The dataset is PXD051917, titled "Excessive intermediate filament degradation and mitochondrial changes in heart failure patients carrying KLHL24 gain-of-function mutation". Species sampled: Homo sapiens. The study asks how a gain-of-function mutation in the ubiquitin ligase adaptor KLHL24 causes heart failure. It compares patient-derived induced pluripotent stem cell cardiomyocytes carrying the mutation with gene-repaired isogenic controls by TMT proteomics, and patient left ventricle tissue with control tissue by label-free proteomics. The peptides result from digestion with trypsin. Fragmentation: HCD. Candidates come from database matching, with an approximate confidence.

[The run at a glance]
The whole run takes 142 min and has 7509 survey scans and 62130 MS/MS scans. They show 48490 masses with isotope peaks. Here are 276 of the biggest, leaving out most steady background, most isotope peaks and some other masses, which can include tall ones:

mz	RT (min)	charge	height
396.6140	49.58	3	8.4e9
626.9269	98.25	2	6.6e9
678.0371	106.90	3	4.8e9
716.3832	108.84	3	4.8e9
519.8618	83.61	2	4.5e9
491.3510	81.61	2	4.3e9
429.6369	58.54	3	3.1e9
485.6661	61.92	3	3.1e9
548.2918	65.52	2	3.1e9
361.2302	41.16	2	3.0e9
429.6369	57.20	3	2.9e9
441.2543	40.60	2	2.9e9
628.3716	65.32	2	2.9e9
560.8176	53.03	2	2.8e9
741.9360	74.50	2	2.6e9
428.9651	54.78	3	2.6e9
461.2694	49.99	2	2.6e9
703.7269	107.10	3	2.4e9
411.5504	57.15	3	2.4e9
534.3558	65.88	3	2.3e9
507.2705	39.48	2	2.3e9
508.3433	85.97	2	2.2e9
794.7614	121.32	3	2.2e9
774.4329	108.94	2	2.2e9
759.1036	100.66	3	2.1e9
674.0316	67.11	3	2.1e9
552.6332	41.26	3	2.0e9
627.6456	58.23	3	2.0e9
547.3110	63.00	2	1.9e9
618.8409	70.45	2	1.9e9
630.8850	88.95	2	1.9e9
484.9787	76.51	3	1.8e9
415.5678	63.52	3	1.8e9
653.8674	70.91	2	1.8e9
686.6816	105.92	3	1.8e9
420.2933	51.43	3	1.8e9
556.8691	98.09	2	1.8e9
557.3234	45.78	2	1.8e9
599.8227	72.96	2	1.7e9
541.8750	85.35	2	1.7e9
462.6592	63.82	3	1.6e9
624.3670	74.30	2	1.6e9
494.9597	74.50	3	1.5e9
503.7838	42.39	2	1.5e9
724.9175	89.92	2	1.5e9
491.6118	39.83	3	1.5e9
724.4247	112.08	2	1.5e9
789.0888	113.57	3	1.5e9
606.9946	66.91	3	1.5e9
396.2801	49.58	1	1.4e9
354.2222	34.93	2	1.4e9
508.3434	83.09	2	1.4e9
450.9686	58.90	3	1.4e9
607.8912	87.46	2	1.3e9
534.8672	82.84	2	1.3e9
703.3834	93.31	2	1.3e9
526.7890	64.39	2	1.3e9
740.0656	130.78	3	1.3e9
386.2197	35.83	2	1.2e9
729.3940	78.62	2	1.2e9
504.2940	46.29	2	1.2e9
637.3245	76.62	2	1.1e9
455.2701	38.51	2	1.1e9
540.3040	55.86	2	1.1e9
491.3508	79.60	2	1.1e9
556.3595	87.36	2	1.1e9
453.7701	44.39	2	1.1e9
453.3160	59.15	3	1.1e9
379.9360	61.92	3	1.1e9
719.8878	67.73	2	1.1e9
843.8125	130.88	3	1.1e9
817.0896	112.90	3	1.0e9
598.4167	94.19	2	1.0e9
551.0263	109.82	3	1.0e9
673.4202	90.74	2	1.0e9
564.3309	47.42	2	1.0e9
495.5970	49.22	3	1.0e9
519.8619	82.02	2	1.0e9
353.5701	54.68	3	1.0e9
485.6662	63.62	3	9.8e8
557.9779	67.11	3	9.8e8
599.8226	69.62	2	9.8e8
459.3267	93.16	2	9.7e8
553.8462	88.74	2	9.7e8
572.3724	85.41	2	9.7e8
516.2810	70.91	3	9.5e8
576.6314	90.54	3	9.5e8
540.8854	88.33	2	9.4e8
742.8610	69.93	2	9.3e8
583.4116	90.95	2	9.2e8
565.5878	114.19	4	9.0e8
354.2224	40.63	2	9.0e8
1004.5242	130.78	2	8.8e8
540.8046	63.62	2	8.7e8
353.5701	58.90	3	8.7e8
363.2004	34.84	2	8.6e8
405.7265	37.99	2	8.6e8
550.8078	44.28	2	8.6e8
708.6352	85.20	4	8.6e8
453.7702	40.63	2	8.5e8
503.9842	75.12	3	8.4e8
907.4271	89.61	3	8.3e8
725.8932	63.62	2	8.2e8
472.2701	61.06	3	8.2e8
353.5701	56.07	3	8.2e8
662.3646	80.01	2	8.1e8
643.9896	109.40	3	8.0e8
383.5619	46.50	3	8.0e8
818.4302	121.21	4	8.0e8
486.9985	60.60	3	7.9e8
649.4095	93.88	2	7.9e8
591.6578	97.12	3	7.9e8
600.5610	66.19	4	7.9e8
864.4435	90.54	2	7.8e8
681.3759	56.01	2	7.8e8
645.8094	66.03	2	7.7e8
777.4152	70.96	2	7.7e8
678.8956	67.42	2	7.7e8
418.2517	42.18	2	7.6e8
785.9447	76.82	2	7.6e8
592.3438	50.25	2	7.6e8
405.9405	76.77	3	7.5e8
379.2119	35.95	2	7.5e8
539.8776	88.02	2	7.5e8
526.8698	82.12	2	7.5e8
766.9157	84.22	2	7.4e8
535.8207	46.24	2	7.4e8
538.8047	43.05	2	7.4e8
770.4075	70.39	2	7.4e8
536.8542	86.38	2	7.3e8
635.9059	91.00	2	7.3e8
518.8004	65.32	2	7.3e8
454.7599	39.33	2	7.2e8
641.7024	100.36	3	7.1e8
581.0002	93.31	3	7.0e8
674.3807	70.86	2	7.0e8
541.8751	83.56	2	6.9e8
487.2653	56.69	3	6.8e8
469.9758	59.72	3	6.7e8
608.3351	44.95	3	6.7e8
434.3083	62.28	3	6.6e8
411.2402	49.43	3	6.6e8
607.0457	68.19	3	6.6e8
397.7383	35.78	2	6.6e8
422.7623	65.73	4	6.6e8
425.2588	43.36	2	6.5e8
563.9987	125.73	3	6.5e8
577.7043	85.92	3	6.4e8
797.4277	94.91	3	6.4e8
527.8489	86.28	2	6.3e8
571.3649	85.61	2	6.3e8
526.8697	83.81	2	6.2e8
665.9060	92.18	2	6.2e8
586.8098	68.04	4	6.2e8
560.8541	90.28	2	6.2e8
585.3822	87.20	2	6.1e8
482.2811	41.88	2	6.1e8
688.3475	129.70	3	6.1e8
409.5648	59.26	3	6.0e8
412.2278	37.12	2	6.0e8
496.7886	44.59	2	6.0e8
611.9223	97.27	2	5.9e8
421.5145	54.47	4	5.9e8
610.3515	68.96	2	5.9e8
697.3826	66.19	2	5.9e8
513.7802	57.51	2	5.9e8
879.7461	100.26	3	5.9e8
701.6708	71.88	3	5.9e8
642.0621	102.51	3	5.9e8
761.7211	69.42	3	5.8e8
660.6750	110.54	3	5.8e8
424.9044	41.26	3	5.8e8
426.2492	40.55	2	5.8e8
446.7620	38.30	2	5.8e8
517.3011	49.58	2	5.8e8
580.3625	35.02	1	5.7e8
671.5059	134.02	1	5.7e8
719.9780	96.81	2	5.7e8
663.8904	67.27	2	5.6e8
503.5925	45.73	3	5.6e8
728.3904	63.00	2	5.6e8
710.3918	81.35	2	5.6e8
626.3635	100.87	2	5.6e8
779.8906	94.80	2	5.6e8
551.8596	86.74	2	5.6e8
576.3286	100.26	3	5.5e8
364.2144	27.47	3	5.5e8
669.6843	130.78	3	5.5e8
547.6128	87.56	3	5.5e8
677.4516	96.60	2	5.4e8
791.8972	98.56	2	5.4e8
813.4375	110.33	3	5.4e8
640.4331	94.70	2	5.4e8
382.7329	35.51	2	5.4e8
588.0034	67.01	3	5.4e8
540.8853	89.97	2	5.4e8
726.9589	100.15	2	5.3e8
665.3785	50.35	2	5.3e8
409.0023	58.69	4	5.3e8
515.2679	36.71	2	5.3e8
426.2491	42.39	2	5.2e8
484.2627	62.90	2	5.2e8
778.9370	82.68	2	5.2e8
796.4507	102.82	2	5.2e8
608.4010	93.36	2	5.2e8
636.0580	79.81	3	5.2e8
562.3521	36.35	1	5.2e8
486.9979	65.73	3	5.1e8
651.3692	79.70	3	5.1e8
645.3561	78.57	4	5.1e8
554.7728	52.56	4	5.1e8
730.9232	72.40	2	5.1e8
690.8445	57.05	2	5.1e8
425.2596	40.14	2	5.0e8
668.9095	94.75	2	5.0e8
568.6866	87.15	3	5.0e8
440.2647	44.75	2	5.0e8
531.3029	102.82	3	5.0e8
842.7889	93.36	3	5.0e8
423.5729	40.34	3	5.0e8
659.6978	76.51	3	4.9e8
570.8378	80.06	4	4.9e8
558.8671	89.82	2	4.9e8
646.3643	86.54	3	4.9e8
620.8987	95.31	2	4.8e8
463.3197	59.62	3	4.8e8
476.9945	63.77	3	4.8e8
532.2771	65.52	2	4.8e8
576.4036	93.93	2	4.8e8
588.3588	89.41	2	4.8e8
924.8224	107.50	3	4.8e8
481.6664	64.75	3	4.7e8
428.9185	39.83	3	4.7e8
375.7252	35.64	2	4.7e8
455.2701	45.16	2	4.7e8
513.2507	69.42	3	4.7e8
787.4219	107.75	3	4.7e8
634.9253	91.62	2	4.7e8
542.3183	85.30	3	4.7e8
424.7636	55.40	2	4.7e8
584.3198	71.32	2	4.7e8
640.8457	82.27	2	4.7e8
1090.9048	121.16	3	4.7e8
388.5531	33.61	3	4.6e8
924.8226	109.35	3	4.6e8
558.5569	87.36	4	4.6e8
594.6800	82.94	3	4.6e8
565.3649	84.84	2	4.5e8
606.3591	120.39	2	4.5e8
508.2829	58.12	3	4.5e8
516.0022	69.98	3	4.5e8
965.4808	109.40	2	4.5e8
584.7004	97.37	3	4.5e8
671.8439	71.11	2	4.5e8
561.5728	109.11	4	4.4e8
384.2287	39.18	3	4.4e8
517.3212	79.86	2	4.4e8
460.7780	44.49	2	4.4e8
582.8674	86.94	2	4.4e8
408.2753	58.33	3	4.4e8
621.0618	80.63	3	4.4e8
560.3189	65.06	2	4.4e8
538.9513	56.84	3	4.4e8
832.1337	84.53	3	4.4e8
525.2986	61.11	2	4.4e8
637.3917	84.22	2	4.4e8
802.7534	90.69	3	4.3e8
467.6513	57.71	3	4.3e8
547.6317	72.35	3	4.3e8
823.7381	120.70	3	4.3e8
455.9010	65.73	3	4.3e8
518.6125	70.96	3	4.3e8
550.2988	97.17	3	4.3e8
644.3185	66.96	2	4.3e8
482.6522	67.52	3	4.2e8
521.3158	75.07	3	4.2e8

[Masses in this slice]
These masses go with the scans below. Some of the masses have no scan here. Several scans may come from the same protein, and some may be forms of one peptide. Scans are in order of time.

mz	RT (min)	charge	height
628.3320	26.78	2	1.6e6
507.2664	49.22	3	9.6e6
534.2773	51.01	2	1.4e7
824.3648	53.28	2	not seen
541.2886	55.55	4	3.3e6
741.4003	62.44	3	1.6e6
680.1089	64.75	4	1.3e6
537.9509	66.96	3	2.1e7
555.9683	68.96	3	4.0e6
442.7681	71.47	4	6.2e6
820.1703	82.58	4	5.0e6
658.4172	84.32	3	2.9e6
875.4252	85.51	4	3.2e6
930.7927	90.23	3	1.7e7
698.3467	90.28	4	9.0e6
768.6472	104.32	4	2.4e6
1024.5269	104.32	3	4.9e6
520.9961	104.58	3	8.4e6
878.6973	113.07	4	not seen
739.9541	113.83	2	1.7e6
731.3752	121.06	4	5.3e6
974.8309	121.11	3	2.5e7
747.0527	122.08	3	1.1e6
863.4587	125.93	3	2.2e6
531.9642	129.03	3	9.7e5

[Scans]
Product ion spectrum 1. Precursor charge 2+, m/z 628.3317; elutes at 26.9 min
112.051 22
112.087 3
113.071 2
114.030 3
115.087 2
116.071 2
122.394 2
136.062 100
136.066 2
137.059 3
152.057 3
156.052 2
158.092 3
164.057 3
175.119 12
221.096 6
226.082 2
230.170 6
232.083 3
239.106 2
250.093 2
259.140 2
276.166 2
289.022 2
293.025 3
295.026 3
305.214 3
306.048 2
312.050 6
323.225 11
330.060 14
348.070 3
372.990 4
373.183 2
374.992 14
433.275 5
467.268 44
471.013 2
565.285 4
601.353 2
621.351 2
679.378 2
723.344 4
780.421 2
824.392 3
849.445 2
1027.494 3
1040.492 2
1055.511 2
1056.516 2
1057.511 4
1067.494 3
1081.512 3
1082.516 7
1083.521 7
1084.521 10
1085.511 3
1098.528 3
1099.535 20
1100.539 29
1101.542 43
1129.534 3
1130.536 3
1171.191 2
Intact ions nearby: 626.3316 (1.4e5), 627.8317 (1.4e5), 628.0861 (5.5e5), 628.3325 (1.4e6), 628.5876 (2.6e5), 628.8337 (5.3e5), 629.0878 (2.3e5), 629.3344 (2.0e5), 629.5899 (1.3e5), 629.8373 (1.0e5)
Assigned peaks: 175.119: y1 | 433.275: b1 | 158.092: y1-NH3 | 112.087: immonium R-NH3 | 305.214: tag ion | 276.166: y2 | 621.351: b3 | 373.183: y3-NH3 | 259.140: y2-NH3
Proposed peptide: (+304.21)-QTSGTSNTR
Match confidence: 90%

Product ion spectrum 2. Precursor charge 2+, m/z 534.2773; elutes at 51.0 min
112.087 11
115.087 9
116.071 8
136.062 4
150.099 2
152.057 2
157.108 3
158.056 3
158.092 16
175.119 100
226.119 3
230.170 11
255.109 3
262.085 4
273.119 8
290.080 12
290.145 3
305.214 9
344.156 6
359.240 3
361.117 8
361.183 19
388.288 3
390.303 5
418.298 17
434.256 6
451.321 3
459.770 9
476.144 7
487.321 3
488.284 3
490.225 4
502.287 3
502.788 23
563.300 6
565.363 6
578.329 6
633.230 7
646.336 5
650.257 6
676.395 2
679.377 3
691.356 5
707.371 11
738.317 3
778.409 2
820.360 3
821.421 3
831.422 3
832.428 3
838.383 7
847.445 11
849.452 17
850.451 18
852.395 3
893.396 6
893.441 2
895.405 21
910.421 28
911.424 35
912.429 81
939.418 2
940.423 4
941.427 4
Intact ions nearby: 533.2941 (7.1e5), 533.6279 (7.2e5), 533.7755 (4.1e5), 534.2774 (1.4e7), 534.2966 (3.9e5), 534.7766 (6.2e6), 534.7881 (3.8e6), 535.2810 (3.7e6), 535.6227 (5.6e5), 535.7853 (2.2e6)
Assigned peaks: no ion series assigned
Proposed peptide: no peptide assigned

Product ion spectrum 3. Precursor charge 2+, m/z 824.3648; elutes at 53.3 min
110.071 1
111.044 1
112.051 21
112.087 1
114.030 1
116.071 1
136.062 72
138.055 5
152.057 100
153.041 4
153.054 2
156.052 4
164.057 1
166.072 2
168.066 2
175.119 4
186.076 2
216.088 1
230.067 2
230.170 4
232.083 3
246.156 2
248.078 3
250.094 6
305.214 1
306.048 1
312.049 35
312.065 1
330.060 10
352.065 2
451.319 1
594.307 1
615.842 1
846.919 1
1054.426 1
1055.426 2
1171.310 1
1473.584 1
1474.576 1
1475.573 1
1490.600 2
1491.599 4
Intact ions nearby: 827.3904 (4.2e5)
Assigned peaks: 175.119: y1 | 246.156: y2 | 1054.426: y9 | 305.214: tag ion | 112.087: immonium R-NH3 | 594.307: b3
Proposed peptide: (+304.21)-SSDC(+57.02)ASGLC(+57.02)C(+57.02)AR
Match confidence: 35%

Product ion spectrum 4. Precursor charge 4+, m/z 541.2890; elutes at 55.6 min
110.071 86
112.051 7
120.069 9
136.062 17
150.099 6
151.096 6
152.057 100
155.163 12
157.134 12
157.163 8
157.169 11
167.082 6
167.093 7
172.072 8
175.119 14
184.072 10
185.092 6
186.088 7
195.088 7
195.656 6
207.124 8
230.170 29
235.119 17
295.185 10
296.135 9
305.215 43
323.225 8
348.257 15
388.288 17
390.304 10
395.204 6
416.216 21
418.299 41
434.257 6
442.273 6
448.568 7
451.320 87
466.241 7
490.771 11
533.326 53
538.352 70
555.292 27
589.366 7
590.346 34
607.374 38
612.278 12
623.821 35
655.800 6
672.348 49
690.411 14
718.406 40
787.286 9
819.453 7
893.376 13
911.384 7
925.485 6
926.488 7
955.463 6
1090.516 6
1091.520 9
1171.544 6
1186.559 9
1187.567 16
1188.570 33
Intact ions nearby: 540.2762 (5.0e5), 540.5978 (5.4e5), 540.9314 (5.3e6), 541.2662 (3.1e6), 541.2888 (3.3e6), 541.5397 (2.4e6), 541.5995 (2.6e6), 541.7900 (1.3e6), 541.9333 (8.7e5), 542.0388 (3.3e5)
Assigned peaks: 451.320: y1 | 110.071: immonium H | 533.326: b2 | 672.348: y8++ | 305.215: tag ion | 418.299: b1 | 718.406: b4 | 623.821: y7++ | 590.346: b3 | 555.292: y6++ | 416.216: y7+++ | 235.119: internal PH | 690.411: a4 | 490.771: y5++ | 390.304: a1 | 207.124: internal PH-CO | 448.568: y8+++ | 186.088: internal GQ | 819.453: b5
Proposed peptide: (+304.21)-LDGQTPHEEREDK(+304.21)
Match confidence: 99%

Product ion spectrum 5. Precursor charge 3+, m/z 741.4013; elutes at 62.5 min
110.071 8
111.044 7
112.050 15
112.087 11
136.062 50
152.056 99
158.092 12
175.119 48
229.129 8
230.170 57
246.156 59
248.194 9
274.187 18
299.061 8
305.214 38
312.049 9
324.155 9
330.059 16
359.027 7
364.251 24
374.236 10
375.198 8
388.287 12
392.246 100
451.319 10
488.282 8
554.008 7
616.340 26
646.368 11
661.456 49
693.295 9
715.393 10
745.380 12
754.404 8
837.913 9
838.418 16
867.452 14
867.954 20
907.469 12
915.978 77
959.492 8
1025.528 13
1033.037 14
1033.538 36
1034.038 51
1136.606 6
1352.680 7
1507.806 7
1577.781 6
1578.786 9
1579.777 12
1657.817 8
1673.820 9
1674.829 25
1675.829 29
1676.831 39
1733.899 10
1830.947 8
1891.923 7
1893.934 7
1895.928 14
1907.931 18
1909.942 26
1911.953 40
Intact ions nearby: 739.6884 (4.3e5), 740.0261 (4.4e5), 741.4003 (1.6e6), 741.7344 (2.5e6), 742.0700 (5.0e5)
Assigned peaks: 392.246: b1 | 915.978: y13++ | 246.156: y2 | 175.119: y1 | 305.214: tag ion | 616.340: y5 | 364.251: a1 | 867.954: b10++ | 867.452: y12++ | 745.380: y6 | 158.092: y1-NH3 | 907.469: y13-NH3++ | 646.368: y8++ | 112.087: immonium R-NH3 | 715.393: b4 | 1733.899: y12 | 324.155: internal PPE | 229.129: y2-NH3 | 488.282: y4 | 754.404: y10++ | 1830.947: y13 | 375.198: y3 | 1507.806: y10
Proposed peptide: (+304.21)-SPPESENK(+304.21)EQLEAR
Match confidence: 99%

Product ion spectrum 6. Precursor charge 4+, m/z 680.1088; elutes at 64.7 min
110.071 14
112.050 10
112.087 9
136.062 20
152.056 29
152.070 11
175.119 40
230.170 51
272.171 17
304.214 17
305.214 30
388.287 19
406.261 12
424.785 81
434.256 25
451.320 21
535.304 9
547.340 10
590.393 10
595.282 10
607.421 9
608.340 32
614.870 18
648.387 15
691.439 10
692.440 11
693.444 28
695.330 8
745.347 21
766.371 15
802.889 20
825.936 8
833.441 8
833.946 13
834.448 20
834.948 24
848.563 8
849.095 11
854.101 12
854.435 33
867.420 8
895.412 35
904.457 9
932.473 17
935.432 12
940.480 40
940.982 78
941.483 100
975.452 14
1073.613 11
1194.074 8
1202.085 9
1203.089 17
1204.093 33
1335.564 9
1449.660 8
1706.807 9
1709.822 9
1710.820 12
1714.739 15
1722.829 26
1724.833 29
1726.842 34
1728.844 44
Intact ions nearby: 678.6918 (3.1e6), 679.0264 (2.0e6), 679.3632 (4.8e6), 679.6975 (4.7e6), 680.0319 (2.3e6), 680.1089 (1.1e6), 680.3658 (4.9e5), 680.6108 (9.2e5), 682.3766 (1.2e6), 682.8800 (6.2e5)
Assigned peaks: 424.785: y5++ | 175.119: y1 | 895.412: b5 | 608.340: y14+++ | 305.214: tag ion | 745.347: b10++ | 614.870: y9++ | 304.214: y2++ | 766.371: b4 | 935.432: b14++ | 406.261: b1 | 590.393: y2-NH3 | 595.282: internal PPRDE | 607.421: y2 | 535.304: b2 | 112.087: immonium R-NH3 | 867.420: a5 | 695.330: b3 | 848.563: y5
Proposed peptide: (+304.21)-TEC(+57.02)AEPPRDEPPADGALK(+304.21)R
Match confidence: 99%

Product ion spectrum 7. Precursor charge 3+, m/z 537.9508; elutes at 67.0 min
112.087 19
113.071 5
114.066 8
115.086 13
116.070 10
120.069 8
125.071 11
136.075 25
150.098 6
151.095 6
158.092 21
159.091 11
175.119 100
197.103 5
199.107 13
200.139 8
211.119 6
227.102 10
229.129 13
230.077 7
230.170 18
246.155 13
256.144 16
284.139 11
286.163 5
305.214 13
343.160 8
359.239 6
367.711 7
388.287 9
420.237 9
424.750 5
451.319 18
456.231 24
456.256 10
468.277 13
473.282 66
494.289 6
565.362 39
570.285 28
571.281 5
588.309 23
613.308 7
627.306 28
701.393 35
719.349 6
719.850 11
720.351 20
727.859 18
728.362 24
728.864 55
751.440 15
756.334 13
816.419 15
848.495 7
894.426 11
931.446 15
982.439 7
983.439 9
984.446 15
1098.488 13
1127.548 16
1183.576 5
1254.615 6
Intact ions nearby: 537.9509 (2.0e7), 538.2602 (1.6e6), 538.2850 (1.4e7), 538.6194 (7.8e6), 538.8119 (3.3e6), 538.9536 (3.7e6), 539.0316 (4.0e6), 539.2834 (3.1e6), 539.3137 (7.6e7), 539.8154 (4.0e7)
Assigned peaks: 175.119: y1 | 473.282: y4 | 701.393: y6 | 627.306: b8++ | 570.285: b7++ | 136.075: immonium Y | 456.231: b5++ | 588.309: y5 | 158.092: y1-NH3 | 112.087: immonium R-NH3 | 1127.548: y10-NH3 | 816.419: y7 | 931.446: y8 | 246.155: y2 | 229.129: y2-NH3 | 305.214: tag ion | 468.277: b1 | 894.426: b5-NH3 | 456.256: y4-NH3 | 343.160: internal IDN | 230.077: internal DN | 359.239: y3 | 571.281: y5-NH3
Proposed peptide: (+304.21)-YGRDDIDNIAR
Match confidence: 99%

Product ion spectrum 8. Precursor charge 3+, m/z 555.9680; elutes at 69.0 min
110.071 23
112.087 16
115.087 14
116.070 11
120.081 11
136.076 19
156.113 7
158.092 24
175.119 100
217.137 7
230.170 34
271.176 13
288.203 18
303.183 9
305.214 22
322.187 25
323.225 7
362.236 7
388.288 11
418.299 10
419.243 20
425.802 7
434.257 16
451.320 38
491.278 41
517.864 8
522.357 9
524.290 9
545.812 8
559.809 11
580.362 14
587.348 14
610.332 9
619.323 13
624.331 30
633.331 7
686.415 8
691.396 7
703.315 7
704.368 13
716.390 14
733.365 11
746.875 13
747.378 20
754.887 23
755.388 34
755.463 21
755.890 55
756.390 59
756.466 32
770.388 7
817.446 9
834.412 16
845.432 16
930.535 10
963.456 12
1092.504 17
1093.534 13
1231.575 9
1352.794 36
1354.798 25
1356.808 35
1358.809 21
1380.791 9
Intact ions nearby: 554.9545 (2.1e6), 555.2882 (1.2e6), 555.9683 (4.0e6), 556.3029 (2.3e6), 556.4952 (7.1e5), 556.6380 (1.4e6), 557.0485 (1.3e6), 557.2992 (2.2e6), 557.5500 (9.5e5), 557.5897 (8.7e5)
Assigned peaks: 175.119: y1 | 624.331: b8++ | 158.092: y1-NH3 | 305.214: tag ion | 419.243: y3 | 288.203: y2 | 1092.504: y9 | 834.412: y7 | 112.087: immonium R-NH3 | 271.176: y2-NH3 | 619.323: y5 | 963.456: y8 | 733.365: y6 | 559.809: b7++ | 418.299: b1 | 1231.575: y10-NH3 | 524.290: b6++ | 686.415: b3-NH3
Proposed peptide: (+304.21)-LREETNAEMLR
Match confidence: 99%
Probable co-eluting peptide: (+304.21)-K(+304.21)LIAAQTGTR/3 at m/z 556.35, with 633.331: y6 | 704.368: y7 | 817.446: y8 | 930.535: y9

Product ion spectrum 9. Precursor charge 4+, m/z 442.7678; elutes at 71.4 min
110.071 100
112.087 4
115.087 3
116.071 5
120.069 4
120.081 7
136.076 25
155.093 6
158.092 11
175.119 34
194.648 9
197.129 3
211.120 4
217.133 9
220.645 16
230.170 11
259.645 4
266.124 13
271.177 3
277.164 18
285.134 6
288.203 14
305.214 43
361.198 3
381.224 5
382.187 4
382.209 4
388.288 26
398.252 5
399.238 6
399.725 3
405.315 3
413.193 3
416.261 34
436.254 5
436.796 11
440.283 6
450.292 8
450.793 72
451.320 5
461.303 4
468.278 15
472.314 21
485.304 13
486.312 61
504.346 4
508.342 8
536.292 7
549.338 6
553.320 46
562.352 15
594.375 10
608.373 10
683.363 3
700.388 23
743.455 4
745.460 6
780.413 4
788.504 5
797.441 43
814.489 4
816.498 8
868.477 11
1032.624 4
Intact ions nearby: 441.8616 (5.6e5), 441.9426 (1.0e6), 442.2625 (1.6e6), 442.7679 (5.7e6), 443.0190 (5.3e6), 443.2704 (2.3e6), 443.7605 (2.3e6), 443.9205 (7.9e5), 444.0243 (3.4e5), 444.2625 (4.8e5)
Assigned peaks: 110.071: immonium H | 450.793: b2++ | 486.312: b3++ | 553.320: y4 | 797.441: y6 | 305.214: tag ion | 416.261: y3 | 175.119: y1 | 136.076: immonium Y | 700.388: y5 | 277.164: y4++ | 468.278: b1 | 288.203: y2 | 266.124: internal HQ | 158.092: y1-NH3 | 868.477: y7 | 608.373: b5++ | 120.081: immonium F | 536.292: y4-NH3 | 285.134: internal FH | 399.238: y3-NH3 | 440.283: a1 | 398.252: y3-H2O | 504.346: internal K(+304.21)A | 112.087: immonium R-NH3 | 780.413: y6-NH3 | 382.187: internal PFH | 683.363: y5-NH3 | 413.193: internal FHQ | 271.177: y2-NH3
Proposed peptide: (+304.21)-YK(+304.21)APFHQLR
Match confidence: 99%

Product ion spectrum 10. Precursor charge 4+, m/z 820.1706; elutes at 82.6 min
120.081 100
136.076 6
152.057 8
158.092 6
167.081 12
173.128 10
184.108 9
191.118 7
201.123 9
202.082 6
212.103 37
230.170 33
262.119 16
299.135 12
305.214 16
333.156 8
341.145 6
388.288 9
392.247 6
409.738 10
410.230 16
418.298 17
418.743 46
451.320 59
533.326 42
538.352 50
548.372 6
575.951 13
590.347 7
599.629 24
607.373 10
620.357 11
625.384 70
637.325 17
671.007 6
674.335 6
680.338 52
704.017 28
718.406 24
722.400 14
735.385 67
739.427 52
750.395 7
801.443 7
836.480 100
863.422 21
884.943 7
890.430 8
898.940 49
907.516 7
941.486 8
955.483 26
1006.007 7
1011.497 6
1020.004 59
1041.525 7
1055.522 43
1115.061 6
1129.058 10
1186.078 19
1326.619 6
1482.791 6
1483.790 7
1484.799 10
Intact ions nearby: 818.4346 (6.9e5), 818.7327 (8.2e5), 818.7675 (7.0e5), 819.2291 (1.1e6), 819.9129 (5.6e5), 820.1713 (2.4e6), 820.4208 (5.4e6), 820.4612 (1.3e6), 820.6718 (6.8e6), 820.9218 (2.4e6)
Assigned peaks: 836.480: y5 | 120.081: immonium F | 625.384: y3 | 1020.004: b15++ | 451.320: y1 | 680.338: b15+++ | 739.427: y4 | 538.352: y2 | 898.940: b13++ | 418.743: y5++ | 1055.522: b16++ | 533.326: b2 | 212.103: internal PN | 704.017: b16+++ | 955.483: b14++ | 599.629: b13+++ | 718.406: b4 | 863.422: b12++ | 1186.078: b18++ | 637.325: b14+++ | 418.298: b1 | 262.119: internal FN | 305.214: tag ion | 410.230: y5-NH3++ | 722.400: y4-NH3 | 575.951: b12+++ | 299.135: internal PNS | 1129.058: b17++ | 409.738: y5-H2O++ | 607.373: y3-H2O | 184.108: internal PN-CO | 333.156: internal AFN | 890.430: b13-NH3++ | 907.516: y6 | 801.443: b5-H2O | 590.347: b3 | 1011.497: b15-NH3++ | 202.082: internal NS
Proposed peptide: (+304.21)-LDGQTPHEEREEAIEAFNAPNSSK(+304.21)
Match confidence: 99%

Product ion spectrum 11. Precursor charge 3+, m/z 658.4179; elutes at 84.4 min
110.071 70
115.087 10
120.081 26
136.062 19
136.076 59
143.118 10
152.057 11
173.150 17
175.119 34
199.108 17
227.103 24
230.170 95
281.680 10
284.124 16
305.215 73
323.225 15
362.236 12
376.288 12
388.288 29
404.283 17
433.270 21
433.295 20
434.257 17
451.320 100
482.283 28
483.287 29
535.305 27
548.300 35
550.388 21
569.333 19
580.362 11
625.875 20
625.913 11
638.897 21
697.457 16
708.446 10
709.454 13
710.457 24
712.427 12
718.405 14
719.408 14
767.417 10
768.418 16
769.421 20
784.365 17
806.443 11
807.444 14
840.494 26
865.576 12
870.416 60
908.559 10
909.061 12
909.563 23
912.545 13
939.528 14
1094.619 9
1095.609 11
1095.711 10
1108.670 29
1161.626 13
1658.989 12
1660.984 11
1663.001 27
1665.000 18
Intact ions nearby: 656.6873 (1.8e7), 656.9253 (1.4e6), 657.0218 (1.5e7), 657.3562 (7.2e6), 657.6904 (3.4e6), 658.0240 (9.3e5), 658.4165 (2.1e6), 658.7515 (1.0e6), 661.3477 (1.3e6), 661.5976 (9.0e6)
Assigned peaks: 451.320: y1 | 305.215: tag ion | 1108.670: y7 | 120.081: immonium F | 550.388: y2 | 638.897: b7++ | 433.270: b2 | 433.295: b3++ | 697.457: y3 | 912.545: y5 | 362.236: b1 | 865.576: b3 | 712.427: b8++
Proposed peptide: (+304.21)-GAK(+304.21)PVTNFVK(+304.21)
Match confidence: 99%

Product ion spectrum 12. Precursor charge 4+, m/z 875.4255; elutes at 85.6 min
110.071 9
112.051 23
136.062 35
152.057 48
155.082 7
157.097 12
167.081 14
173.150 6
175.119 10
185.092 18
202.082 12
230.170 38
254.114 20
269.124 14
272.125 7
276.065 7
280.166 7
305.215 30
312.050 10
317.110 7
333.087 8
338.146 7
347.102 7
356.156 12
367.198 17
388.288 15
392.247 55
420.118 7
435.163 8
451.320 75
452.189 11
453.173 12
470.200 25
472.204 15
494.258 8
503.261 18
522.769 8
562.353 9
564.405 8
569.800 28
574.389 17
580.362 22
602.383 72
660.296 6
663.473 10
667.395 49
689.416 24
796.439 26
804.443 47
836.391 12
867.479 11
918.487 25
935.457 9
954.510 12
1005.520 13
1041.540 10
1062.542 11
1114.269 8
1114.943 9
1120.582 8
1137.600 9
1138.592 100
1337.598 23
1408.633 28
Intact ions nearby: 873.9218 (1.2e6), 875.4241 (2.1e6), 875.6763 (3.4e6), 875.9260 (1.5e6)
Assigned peaks: 1138.592: y8 | 451.320: y1 | 602.383: b3 | 392.247: b1 | 667.395: y3 | 804.443: b5 | 305.215: tag ion | 1408.633: b11 | 569.800: y8++ | 796.439: y4 | 470.200: internal PGNSN | 918.487: b6 | 689.416: b4 | 1337.598: b10 | 580.362: y2 | 254.114: internal PSS-H2O | 185.092: internal PS | 574.389: a3 | 472.204: internal PSSAE | 269.124: internal PGN | 167.081: internal PS-H2O | 1005.520: b7 | 157.097: internal PS-CO | 954.510: y6 | 356.156: internal PGNS | 202.082: internal NS | 867.479: y5 | 1062.542: b8 | 1041.540: y7 | 562.353: y2-H2O | 333.087: internal GC(+57.02)D | 1120.582: y8-H2O | 155.082: internal PG | 276.065: internal C(+57.02)D | 317.110: internal SDN | 420.118: internal SGC(+57.02)D | 272.125: internal PSS | 347.102: internal C(+57.02)DA
Proposed peptide: (+304.21)-SPISDNSGC(+57.02)DAPGNSNPSLSVPSSAESEK(+304.21)
Match confidence: 99%

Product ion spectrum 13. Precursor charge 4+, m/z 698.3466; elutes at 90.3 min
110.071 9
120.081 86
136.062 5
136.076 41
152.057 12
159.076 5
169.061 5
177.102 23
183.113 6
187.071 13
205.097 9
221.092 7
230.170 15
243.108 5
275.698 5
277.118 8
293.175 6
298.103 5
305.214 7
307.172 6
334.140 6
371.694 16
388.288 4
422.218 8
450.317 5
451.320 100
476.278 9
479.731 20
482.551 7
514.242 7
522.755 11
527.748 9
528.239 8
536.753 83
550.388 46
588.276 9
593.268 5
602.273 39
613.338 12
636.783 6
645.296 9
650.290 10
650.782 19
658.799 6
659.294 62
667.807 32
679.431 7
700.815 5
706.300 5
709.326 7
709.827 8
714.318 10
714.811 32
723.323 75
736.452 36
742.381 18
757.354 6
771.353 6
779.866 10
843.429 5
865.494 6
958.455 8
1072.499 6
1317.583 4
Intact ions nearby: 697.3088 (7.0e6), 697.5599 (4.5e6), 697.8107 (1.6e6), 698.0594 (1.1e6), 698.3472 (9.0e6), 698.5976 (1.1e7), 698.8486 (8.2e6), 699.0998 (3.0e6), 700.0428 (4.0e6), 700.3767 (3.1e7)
Assigned peaks: 451.320: y1 | 120.081: immonium F | 536.753: b7++ | 723.323: b10++ | 659.294: b9++ | 550.388: y2 | 136.076: immonium Y | 602.273: b8++ | 736.452: y4 | 714.811: b10-NH3++ | 177.102: internal GF-CO | 479.731: b6++ | 650.782: b9-NH3++ | 742.381: b4 | 371.694: b4++ | 187.071: internal EG | 613.338: b3 | 714.318: b10-H2O++ | 650.290: b9-H2O++ | 779.866: b11++ | 527.748: b7-H2O++ | 205.097: internal GF | 476.278: b2 | 110.071: immonium H | 958.455: b6 | 422.218: b5++ | 528.239: b7-NH3++ | 277.118: internal FE | 305.214: tag ion | 221.092: internal YG | 679.431: y3 | 771.353: b11-NH3++ | 1072.499: b7 | 865.494: y5 | 307.172: b3++ | 334.140: internal GFE | 243.108: internal NQ | 159.076: internal EG-CO | 169.061: internal EG-H2O | 593.268: b8-H2O++ | 843.429: b5 | 275.698: y2++ | 1317.583: b9
Proposed peptide: (+304.21)-GNHETDNMNQIYGFEGEVK(+304.21)
Match confidence: 99%

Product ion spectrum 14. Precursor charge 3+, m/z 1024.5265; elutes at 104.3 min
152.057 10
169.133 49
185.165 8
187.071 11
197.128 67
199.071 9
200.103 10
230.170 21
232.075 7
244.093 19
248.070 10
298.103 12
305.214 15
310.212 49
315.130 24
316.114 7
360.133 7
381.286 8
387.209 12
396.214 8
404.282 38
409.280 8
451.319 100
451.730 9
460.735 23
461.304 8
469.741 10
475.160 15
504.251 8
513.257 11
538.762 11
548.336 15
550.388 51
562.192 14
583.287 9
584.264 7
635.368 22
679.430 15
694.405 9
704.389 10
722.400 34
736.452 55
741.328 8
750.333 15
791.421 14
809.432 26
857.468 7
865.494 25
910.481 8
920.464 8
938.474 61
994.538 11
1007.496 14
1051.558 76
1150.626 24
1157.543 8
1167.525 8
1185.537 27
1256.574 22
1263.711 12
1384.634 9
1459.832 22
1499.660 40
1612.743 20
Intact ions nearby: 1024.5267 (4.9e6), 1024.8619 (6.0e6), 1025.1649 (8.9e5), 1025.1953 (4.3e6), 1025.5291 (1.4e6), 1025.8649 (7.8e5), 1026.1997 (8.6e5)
Assigned peaks: 451.319: y1 | 1051.558: y7 | 197.128: internal PV | 938.474: b7 | 736.452: y4 | 550.388: y2 | 169.133: internal PV-CO | 310.212: internal LPV | 1499.660: b12 | 404.282: b1 | 722.400: b5 | 1185.537: b9 | 809.432: b6 | 865.494: y5 | 1150.626: y8 | 315.130: internal AQD | 1459.832: y11 | 635.368: b4 | 1256.574: b10 | 1612.743: b13 | 244.093: internal QD | 475.160: internal C(+57.02)AQD | 548.336: b3 | 305.214: tag ion | 679.430: y3 | 1007.496: b8-H2O | 791.421: b6-H2O | 1263.711: y9 | 298.103: internal GEE-H2O | 994.538: y6 | 187.071: internal GE | 248.070: internal SC(+57.02) | 704.389: b5-H2O | 200.103: internal AQ | 694.405: a5 | 1384.634: b11 | 409.280: internal PVLV | 1167.525: b9-H2O | 1157.543: a9 | 920.464: b7-H2O | 910.481: a7 | 461.304: b2 | 232.075: internal C(+57.02)A | 316.114: internal GEE | 360.133: internal C(+57.02)AQ
Proposed peptide: (+304.21)-VGSSSSESC(+57.02)AQDLPVLVGEEGEVK(+304.21)
Match confidence: 99%

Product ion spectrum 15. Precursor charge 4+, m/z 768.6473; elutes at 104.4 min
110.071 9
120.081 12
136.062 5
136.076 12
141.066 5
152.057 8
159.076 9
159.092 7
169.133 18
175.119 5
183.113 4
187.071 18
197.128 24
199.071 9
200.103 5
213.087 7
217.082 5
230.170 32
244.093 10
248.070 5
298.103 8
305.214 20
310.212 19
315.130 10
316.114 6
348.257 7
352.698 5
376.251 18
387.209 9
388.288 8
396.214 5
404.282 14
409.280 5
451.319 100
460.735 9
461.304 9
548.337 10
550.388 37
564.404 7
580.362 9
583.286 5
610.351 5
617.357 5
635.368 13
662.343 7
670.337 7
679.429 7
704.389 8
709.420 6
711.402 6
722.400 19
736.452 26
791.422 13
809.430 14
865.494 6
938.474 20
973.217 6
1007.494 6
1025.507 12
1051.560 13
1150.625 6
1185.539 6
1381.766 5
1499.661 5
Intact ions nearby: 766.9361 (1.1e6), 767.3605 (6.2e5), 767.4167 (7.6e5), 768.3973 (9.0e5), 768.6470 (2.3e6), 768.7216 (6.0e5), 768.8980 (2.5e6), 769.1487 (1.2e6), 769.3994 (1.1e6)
Same neutral mass as scan 14, at another charge and at about the same time. The peaks in common include scan 14's b12, y1, y2, y3, y4, y5, y7 and y8.
Assigned peaks: 451.319: y1 | 550.388: y2 | 736.452: y4 | 197.128: internal PV | 305.214: tag ion | 938.474: b7 | 722.400: b5 | 310.212: internal LPV | 187.071: internal GE | 169.133: internal PV-CO | 404.282: b1 | 809.430: b6 | 1051.560: y7 | 635.368: b4 | 791.422: b6-H2O | 1025.507: b8 | 548.337: b3 | 244.093: internal QD | 315.130: internal AQD | 199.071: internal SE-H2O | 461.304: b2 | 159.076: internal GE-CO | 704.389: b5-H2O | 298.103: internal GEE-H2O | 679.429: y3 | 1007.494: b8-H2O | 316.114: internal GEE | 865.494: y5 | 1185.539: b9 | 1150.625: y8 | 1499.661: b12 | 617.357: b4-H2O | 248.070: internal SC(+57.02) | 217.082: internal SE | 409.280: internal PVLV | 200.103: internal AQ
Proposed peptide: (+304.21)-VGSSSSESC(+57.02)AQDLPVLVGEEGEVK(+304.21)
Match confidence: 99%

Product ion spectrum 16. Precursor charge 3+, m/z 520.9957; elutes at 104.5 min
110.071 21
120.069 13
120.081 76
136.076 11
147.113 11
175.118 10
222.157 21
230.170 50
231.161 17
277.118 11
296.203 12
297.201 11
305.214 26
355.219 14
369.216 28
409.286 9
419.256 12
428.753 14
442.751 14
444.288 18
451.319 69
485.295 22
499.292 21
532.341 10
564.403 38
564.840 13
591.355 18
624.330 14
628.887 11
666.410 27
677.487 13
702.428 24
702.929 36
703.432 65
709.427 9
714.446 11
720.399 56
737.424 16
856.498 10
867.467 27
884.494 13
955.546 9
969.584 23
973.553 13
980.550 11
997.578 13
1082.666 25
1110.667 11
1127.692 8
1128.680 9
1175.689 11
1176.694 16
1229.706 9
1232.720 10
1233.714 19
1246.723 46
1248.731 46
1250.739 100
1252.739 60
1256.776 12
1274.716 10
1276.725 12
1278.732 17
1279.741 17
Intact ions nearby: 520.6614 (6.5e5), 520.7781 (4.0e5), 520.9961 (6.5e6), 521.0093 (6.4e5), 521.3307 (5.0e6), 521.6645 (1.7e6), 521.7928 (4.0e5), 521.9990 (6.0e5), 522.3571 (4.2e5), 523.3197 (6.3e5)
Assigned peaks: 120.081: immonium F | 451.319: y1 | 720.399: b3-NH3 | 564.403: y2 | 369.216: b3++ | 867.467: b4-NH3 | 305.214: tag ion | 1082.666: a6 | 969.584: a5 | 499.292: b5++ | 591.355: b2-NH3 | 231.161: b1++ | 737.424: b3 | 442.751: b4++ | 997.578: b5 | 677.487: y3 | 884.494: b4 | 1110.667: b6 | 980.550: b5-NH3 | 856.498: a4 | 709.427: a3
Proposed peptide: (+304.21)-RFEFLLK(+304.21)
Match confidence: 99%

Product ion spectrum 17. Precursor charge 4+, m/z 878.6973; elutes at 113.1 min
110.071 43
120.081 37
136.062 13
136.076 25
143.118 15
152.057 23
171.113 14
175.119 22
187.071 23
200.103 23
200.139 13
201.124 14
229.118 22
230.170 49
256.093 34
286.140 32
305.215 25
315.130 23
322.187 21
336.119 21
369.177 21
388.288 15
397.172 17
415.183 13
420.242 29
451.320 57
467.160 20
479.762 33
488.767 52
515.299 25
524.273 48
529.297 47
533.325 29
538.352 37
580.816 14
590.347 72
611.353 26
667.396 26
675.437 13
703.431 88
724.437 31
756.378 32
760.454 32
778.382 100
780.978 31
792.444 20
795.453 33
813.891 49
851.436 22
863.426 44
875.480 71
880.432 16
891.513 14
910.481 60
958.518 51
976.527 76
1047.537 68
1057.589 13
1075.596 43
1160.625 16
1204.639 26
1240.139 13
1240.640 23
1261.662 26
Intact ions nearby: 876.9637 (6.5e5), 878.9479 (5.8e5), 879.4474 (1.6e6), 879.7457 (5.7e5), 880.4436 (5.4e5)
Assigned peaks: 703.431: b4 | 976.527: b7 | 590.347: b3 | 875.480: b6 | 1047.537: y6 | 910.481: y5 | 451.320: y1 | 958.518: b7-H2O | 524.273: y6++ | 110.071: immonium H | 1075.596: b8 | 538.352: y2 | 795.453: y4 | 756.378: y10++ | 286.140: internal LGD | 760.454: b5 | 420.242: b1 | 533.325: b2 | 667.396: y3 | 1261.662: b10 | 1204.639: b9 | 305.215: tag ion | 136.076: immonium Y | 315.130: internal DAQ | 187.071: internal EG | 200.103: internal AQ | 229.118: internal VE | 1160.625: y7 | 143.118: internal LG-CO | 580.816: y7++ | 201.124: internal TV | 171.113: internal LG | 675.437: a4 | 1057.589: b8-H2O | 415.183: internal EGLD
Proposed peptide: (+304.21)-DLGLGDTVEGLDAQVVNGYMIHDQESK(+304.21)
Match confidence: 90%

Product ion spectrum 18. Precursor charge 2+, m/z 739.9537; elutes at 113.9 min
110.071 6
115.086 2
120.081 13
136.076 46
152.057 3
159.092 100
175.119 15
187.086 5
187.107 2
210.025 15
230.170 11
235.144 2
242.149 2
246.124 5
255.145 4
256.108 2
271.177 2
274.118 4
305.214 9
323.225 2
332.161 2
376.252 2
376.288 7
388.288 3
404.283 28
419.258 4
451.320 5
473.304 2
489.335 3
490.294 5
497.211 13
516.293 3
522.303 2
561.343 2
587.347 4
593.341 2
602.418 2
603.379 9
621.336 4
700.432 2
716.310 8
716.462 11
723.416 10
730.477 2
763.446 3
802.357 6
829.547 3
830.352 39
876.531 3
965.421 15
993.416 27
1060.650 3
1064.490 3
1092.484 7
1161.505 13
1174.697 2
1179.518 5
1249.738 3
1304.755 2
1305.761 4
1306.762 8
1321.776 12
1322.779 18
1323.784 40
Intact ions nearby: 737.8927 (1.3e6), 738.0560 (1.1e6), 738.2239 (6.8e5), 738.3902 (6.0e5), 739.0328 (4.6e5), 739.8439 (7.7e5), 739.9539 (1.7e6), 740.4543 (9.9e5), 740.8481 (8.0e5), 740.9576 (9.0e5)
Assigned peaks: 175.119: y1 | 120.081: immonium F | 716.462: b4 | 603.379: b3 | 305.214: tag ion | 490.294: b2 | 419.258: b1 | 829.547: b5 | 763.446: y6 | 1060.650: y9 | 876.531: y7 | 522.303: y4 | 271.177: y2-NH3
Proposed peptide: (+304.21)-NAIIIQSFIR
Match confidence: 90%

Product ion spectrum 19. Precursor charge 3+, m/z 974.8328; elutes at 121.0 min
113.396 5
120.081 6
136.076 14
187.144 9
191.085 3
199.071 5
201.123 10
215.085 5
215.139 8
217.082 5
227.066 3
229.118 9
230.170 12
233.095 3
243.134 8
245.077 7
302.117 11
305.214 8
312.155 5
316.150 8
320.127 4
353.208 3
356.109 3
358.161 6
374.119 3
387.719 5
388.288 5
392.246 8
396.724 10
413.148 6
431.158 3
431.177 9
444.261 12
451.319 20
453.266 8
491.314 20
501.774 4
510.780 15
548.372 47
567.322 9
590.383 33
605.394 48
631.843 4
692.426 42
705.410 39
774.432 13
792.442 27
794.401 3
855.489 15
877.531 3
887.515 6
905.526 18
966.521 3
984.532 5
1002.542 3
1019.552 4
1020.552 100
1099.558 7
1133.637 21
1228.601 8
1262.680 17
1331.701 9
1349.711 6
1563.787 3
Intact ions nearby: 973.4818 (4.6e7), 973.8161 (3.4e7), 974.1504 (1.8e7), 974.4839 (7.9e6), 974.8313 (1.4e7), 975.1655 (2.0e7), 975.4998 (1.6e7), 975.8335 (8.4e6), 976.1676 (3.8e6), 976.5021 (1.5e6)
Assigned peaks: 1020.552: b7 | 605.394: y3 | 548.372: y2 | 692.426: y4 | 705.410: b4 | 590.383: b3 | 792.442: b5 | 1133.637: b8 | 491.314: b2 | 451.319: y1 | 905.526: b6 | 1262.680: b9 | 855.489: y5 | 136.076: immonium Y | 774.432: b5-H2O | 302.117: internal SMT-H2O | 201.123: internal SL | 229.118: internal LD | 431.177: internal DSLD | 187.144: internal TI-CO | 1331.701: b10-H2O | 1228.601: y8 | 316.150: internal DSL | 392.246: b1 | 243.134: internal IE | 215.139: internal TI | 305.214: tag ion | 1099.558: y7 | 245.077: internal ED | 358.161: internal DIE | 1349.711: b10 | 887.515: b6-H2O | 199.071: internal ES-H2O | 984.532: y6 | 215.085: internal MT-H2O | 217.082: internal ES | 320.127: internal SMT | 374.119: internal EDE | 356.109: internal EDE-H2O | 1563.787: b12-H2O | 227.066: internal ED-H2O | 1002.542: b7-H2O | 966.521: y6-H2O | 233.095: internal MT | 877.531: a6
Proposed peptide: (+304.21)-SVVDSLDIESMTIEDEYSGPK(+304.21)
Match confidence: 99%

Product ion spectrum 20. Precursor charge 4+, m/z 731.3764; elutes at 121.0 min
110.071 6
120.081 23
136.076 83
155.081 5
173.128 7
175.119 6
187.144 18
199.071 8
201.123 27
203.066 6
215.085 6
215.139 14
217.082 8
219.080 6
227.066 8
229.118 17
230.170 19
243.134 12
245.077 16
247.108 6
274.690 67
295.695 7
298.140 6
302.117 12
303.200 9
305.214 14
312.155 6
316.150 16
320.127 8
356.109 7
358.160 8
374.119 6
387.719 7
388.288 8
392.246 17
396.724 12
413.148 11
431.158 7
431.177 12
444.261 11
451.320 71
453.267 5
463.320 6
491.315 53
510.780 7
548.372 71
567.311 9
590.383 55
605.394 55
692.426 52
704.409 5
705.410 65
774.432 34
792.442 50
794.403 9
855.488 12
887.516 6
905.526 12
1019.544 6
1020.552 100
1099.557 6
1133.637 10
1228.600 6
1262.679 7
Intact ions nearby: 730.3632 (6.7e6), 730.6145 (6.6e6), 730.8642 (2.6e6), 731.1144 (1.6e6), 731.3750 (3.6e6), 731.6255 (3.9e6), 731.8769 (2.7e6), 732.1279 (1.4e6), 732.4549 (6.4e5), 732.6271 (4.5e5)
Same neutral mass as scan 19, in a different charge state and at about the same time. Recurring here: that scan's b9, y1, y2, y3, y4, y5, y7 and y8.
Assigned peaks: 1020.552: b7 | 136.076: immonium Y | 451.320: y1 | 548.372: y2 | 274.690: y2++ | 705.410: b4 | 590.383: b3 | 605.394: y3 | 491.315: b2 | 692.426: y4 | 792.442: b5 | 774.432: b5-H2O | 201.123: internal SL | 187.144: internal TI-CO | 392.246: b1 | 229.118: internal LD | 245.077: internal ED | 316.150: internal DSL | 215.139: internal TI | 305.214: tag ion | 905.526: b6 | 855.488: y5 | 302.117: internal SMT-H2O | 431.177: internal DSLD | 243.134: internal IE | 1133.637: b8 | 303.200: y3++ | 199.071: internal ES-H2O | 358.160: internal DIE | 217.082: internal ES | 320.127: internal SMT | 227.066: internal ED-H2O | 173.128: internal SL-CO | 1262.679: b9 | 356.109: internal EDE-H2O | 463.320: a2 | 374.119: internal EDE | 219.080: internal SM | 887.516: b6-H2O | 298.140: internal DSL-H2O | 1228.600: y8 | 1099.557: y7 | 203.066: internal DS | 155.081: internal GP
Proposed peptide: (+304.21)-SVVDSLDIESMTIEDEYSGPK(+304.21)
Match confidence: 99%

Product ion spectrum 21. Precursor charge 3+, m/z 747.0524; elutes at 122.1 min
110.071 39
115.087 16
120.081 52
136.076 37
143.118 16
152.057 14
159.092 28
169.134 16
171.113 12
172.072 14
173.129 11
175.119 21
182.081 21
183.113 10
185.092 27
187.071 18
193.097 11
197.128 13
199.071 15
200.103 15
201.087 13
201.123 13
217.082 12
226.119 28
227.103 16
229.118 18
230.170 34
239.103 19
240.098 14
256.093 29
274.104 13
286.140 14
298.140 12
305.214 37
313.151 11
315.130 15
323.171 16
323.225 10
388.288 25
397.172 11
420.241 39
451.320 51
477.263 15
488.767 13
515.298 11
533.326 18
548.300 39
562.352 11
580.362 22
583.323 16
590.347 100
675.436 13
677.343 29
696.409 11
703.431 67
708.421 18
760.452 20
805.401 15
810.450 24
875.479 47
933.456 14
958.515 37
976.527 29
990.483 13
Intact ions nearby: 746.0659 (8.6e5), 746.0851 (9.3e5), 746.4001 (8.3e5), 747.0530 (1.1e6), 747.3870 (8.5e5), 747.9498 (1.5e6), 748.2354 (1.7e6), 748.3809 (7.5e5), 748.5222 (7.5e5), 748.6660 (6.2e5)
Relative to scan 17, the neutral mass is about 1272.62 Da lighter. The peaks in common include scan 17's b1, b2, b3, b4, b5, b6 and b7.
Assigned peaks: 590.347: b3 | 703.431: b4 | 875.479: b6 | 420.241: b1 | 958.515: b7-H2O | 136.076: immonium Y | 305.214: tag ion | 256.093: internal GDT-H2O | 976.527: b7 | 182.081: y1 | 760.452: b5 | 239.103: y2 | 533.326: b2 | 315.130: internal DAQ | 286.140: internal LGD | 675.436: a4 | 274.104: internal GDT | 562.352: a3
Proposed peptide: (+304.21)-DLGLGDTVEGLDAQVVNGY
Match confidence: 99%

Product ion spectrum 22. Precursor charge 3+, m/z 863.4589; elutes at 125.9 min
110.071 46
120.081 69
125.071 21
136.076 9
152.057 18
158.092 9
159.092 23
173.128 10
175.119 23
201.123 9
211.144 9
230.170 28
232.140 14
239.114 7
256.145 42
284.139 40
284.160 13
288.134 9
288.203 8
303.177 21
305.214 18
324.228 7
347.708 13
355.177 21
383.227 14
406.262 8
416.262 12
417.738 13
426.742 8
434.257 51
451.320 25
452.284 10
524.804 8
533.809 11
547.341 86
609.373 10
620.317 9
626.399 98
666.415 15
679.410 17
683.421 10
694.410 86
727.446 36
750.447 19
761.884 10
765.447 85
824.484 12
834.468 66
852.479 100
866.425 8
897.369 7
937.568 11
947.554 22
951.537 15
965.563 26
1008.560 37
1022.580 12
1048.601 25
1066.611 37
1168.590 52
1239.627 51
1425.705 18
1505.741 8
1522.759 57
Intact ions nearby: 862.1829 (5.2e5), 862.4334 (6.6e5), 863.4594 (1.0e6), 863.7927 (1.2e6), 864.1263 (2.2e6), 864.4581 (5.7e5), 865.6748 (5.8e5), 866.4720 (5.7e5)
Assigned peaks: 852.479: b5 | 626.399: y6 | 694.410: b3 | 547.341: b2 | 765.447: b4 | 120.081: immonium F | 834.468: b5-H2O | 1522.759: y14 | 1168.590: y11 | 1239.627: y12 | 434.257: b1 | 110.071: immonium H | 256.145: internal PW-CO | 284.139: internal PW | 1008.560: y10 | 1066.611: b7 | 727.446: y7 | 965.563: b6 | 1048.601: b7-H2O | 175.119: y1 | 159.092: immonium W | 947.554: b6-H2O | 303.177: y3 | 355.177: internal PWA | 1425.705: y13 | 305.214: tag ion | 951.537: y9 | 666.415: a3 | 232.140: y2 | 416.262: y4 | 824.484: a5 | 937.568: a6 | 173.128: internal SL-CO | 761.884: y14++ | 452.284: internal PLLAG | 609.373: y6-NH3 | 620.317: y12++ | 201.123: internal SL | 211.144: internal PL | 158.092: y1-NH3 | 1505.741: y14-NH3 | 406.262: a1 | 324.228: internal PLL | 239.114: internal HT
Proposed peptide: (+304.21)-ELFASLTPWAC(+57.02)GSHTPLLAGR
Match confidence: 99%

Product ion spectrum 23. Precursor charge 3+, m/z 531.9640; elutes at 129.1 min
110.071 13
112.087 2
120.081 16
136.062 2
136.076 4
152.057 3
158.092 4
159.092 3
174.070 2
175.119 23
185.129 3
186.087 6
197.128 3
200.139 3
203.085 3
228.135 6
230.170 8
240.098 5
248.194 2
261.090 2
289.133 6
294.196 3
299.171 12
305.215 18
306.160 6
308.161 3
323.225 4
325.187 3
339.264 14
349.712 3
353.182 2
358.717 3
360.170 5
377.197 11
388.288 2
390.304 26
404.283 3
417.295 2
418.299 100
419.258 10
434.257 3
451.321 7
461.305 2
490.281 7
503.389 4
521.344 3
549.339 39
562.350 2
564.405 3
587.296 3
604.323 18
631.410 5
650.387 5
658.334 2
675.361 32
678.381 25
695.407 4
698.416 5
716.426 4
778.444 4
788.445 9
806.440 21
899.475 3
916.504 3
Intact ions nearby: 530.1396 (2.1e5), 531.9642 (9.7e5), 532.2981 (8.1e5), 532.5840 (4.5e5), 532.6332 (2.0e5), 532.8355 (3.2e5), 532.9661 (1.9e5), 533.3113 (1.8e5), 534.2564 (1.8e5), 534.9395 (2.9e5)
Assigned peaks: 418.299: b1 | 549.339: b2 | 675.361: y6 | 390.304: a1 | 678.381: b3 | 175.119: y1 | 806.440: b4 | 305.215: tag ion | 604.323: y5 | 299.171: internal LAN | 377.197: y3 | 788.445: y7 | 490.281: y4 | 186.087: internal AN | 289.133: y2-NH3 | 228.135: internal NL | 306.160: y2 | 360.170: y3-NH3 | 650.387: a3 | 158.092: y1-NH3 | 778.444: a4 | 200.139: internal NL-CO | 587.296: y5-NH3 | 916.504: y8 | 521.344: a2 | 899.475: y8-NH3 | 203.085: internal AM | 185.129: internal LA | 658.334: y6-NH3 | 261.090: internal ME | 112.087: immonium R-NH3
Proposed peptide: (+304.21)-LMEQLANLAMR
Match confidence: 85%
Could also be: (+304.21)-LMEQLANIAMR [10%]
The sequence fits with Ile and with Leu.

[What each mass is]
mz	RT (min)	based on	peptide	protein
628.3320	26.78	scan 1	(+304.21)-QTSGTSNTR	SCAF11
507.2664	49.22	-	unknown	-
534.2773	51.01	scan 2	unknown	-
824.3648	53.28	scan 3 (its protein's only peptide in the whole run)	(+304.21)-SSDC(+57.02)ASGLC(+57.02)C(+57.02)AR (only a guess)	DKK1, if the peptide is right (rests on one peptide)
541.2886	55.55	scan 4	(+304.21)-LDGQTPHEEREDK(+304.21)	a variant or close relative of SMARCA1
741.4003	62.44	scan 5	(+304.21)-SPPESENK(+304.21)EQLEAR	SQLE
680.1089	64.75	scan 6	(+304.21)-TEC(+57.02)AEPPRDEPPADGALK(+304.21)R	PPP5C
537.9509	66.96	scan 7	(+304.21)-YGRDDIDNIAR	SMARCA1
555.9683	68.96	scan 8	(+304.21)-LREETNAEMLR	GRAMD4
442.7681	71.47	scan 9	(+304.21)-YK(+304.21)APFHQLR	SMARCA1 (or a close relative)
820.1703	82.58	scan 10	(+304.21)-LDGQTPHEEREEAIEAFNAPNSSK(+304.21)	SMARCA1
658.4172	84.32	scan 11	(+304.21)-GAK(+304.21)PVTNFVK(+304.21)	GRAMD4
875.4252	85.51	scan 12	(+304.21)-SPISDNSGC(+57.02)DAPGNSNPSLSVPSSAESEK(+304.21)	SCAF11
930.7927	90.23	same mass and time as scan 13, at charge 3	(+304.21)-GNHETDNMNQIYGFEGEVK(+304.21)	PPP5C
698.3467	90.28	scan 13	(+304.21)-GNHETDNMNQIYGFEGEVK(+304.21)	PPP5C
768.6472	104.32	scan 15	(+304.21)-VGSSSSESC(+57.02)AQDLPVLVGEEGEVK(+304.21)	SCAF11
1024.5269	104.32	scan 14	(+304.21)-VGSSSSESC(+57.02)AQDLPVLVGEEGEVK(+304.21)	SCAF11
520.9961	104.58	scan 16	(+304.21)-RFEFLLK(+304.21)	SMARCA1
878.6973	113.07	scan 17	(+304.21)-DLGLGDTVEGLDAQVVNGYMIHDQESK(+304.21)	SQLE
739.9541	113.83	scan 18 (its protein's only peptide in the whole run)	(+304.21)-NAIIIQSFIR	UBE3C (rests on one peptide)
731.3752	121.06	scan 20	(+304.21)-SVVDSLDIESMTIEDEYSGPK(+304.21)	PPP5C
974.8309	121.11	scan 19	(+304.21)-SVVDSLDIESMTIEDEYSGPK(+304.21)	PPP5C
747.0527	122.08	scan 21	(+304.21)-DLGLGDTVEGLDAQVVNGY	SQLE
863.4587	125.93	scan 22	(+304.21)-ELFASLTPWAC(+57.02)GSHTPLLAGR	TBC1D9B
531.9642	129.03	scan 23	(+304.21)-LMEQLANLAMR	TBC1D9B (or a close relative)

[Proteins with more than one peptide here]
- Scans 1, 12, 14 and 15: 3 peptides of Protein SCAF11 (SCAF11, Q99590). These scans cover residues 300-308, 338-366 and 470-493 of its 1463 residues.
- Scans 4, 7, 9, 10 and 16: 5 peptides of SWI/SNF-related matrix-associated actin-dependent regulator of chromatin subfamily A member 1 (SMARCA1, P28370) or of its close relatives.
- Scans 5, 17 and 21: 3 peptides of Squalene monooxygenase (SQLE, Q14534). These scans cover residues 83-96 and 177-203 of its 574 residues.
- Scans 6, 13, 19 and 20: 3 peptides of Serine/threonine-protein phosphatase 5 (PPP5C, P53041). These scans cover residues 9-27, 160-180 and 302-320 of its 499 residues.
- Scans 8 and 11: 2 peptides of GRAM domain-containing protein 4 (GRAMD4, Q6IC98). These scans cover residues 101-111 and 211-220 of its 578 residues.
- Scans 22 and 23: 2 peptides of TBC1 domain family member 9B (TBC1D9B, Q66K14). These scans cover residues 240-250 and 866-886 of its 1250 residues. 1 of the peptides could also come from a close relative.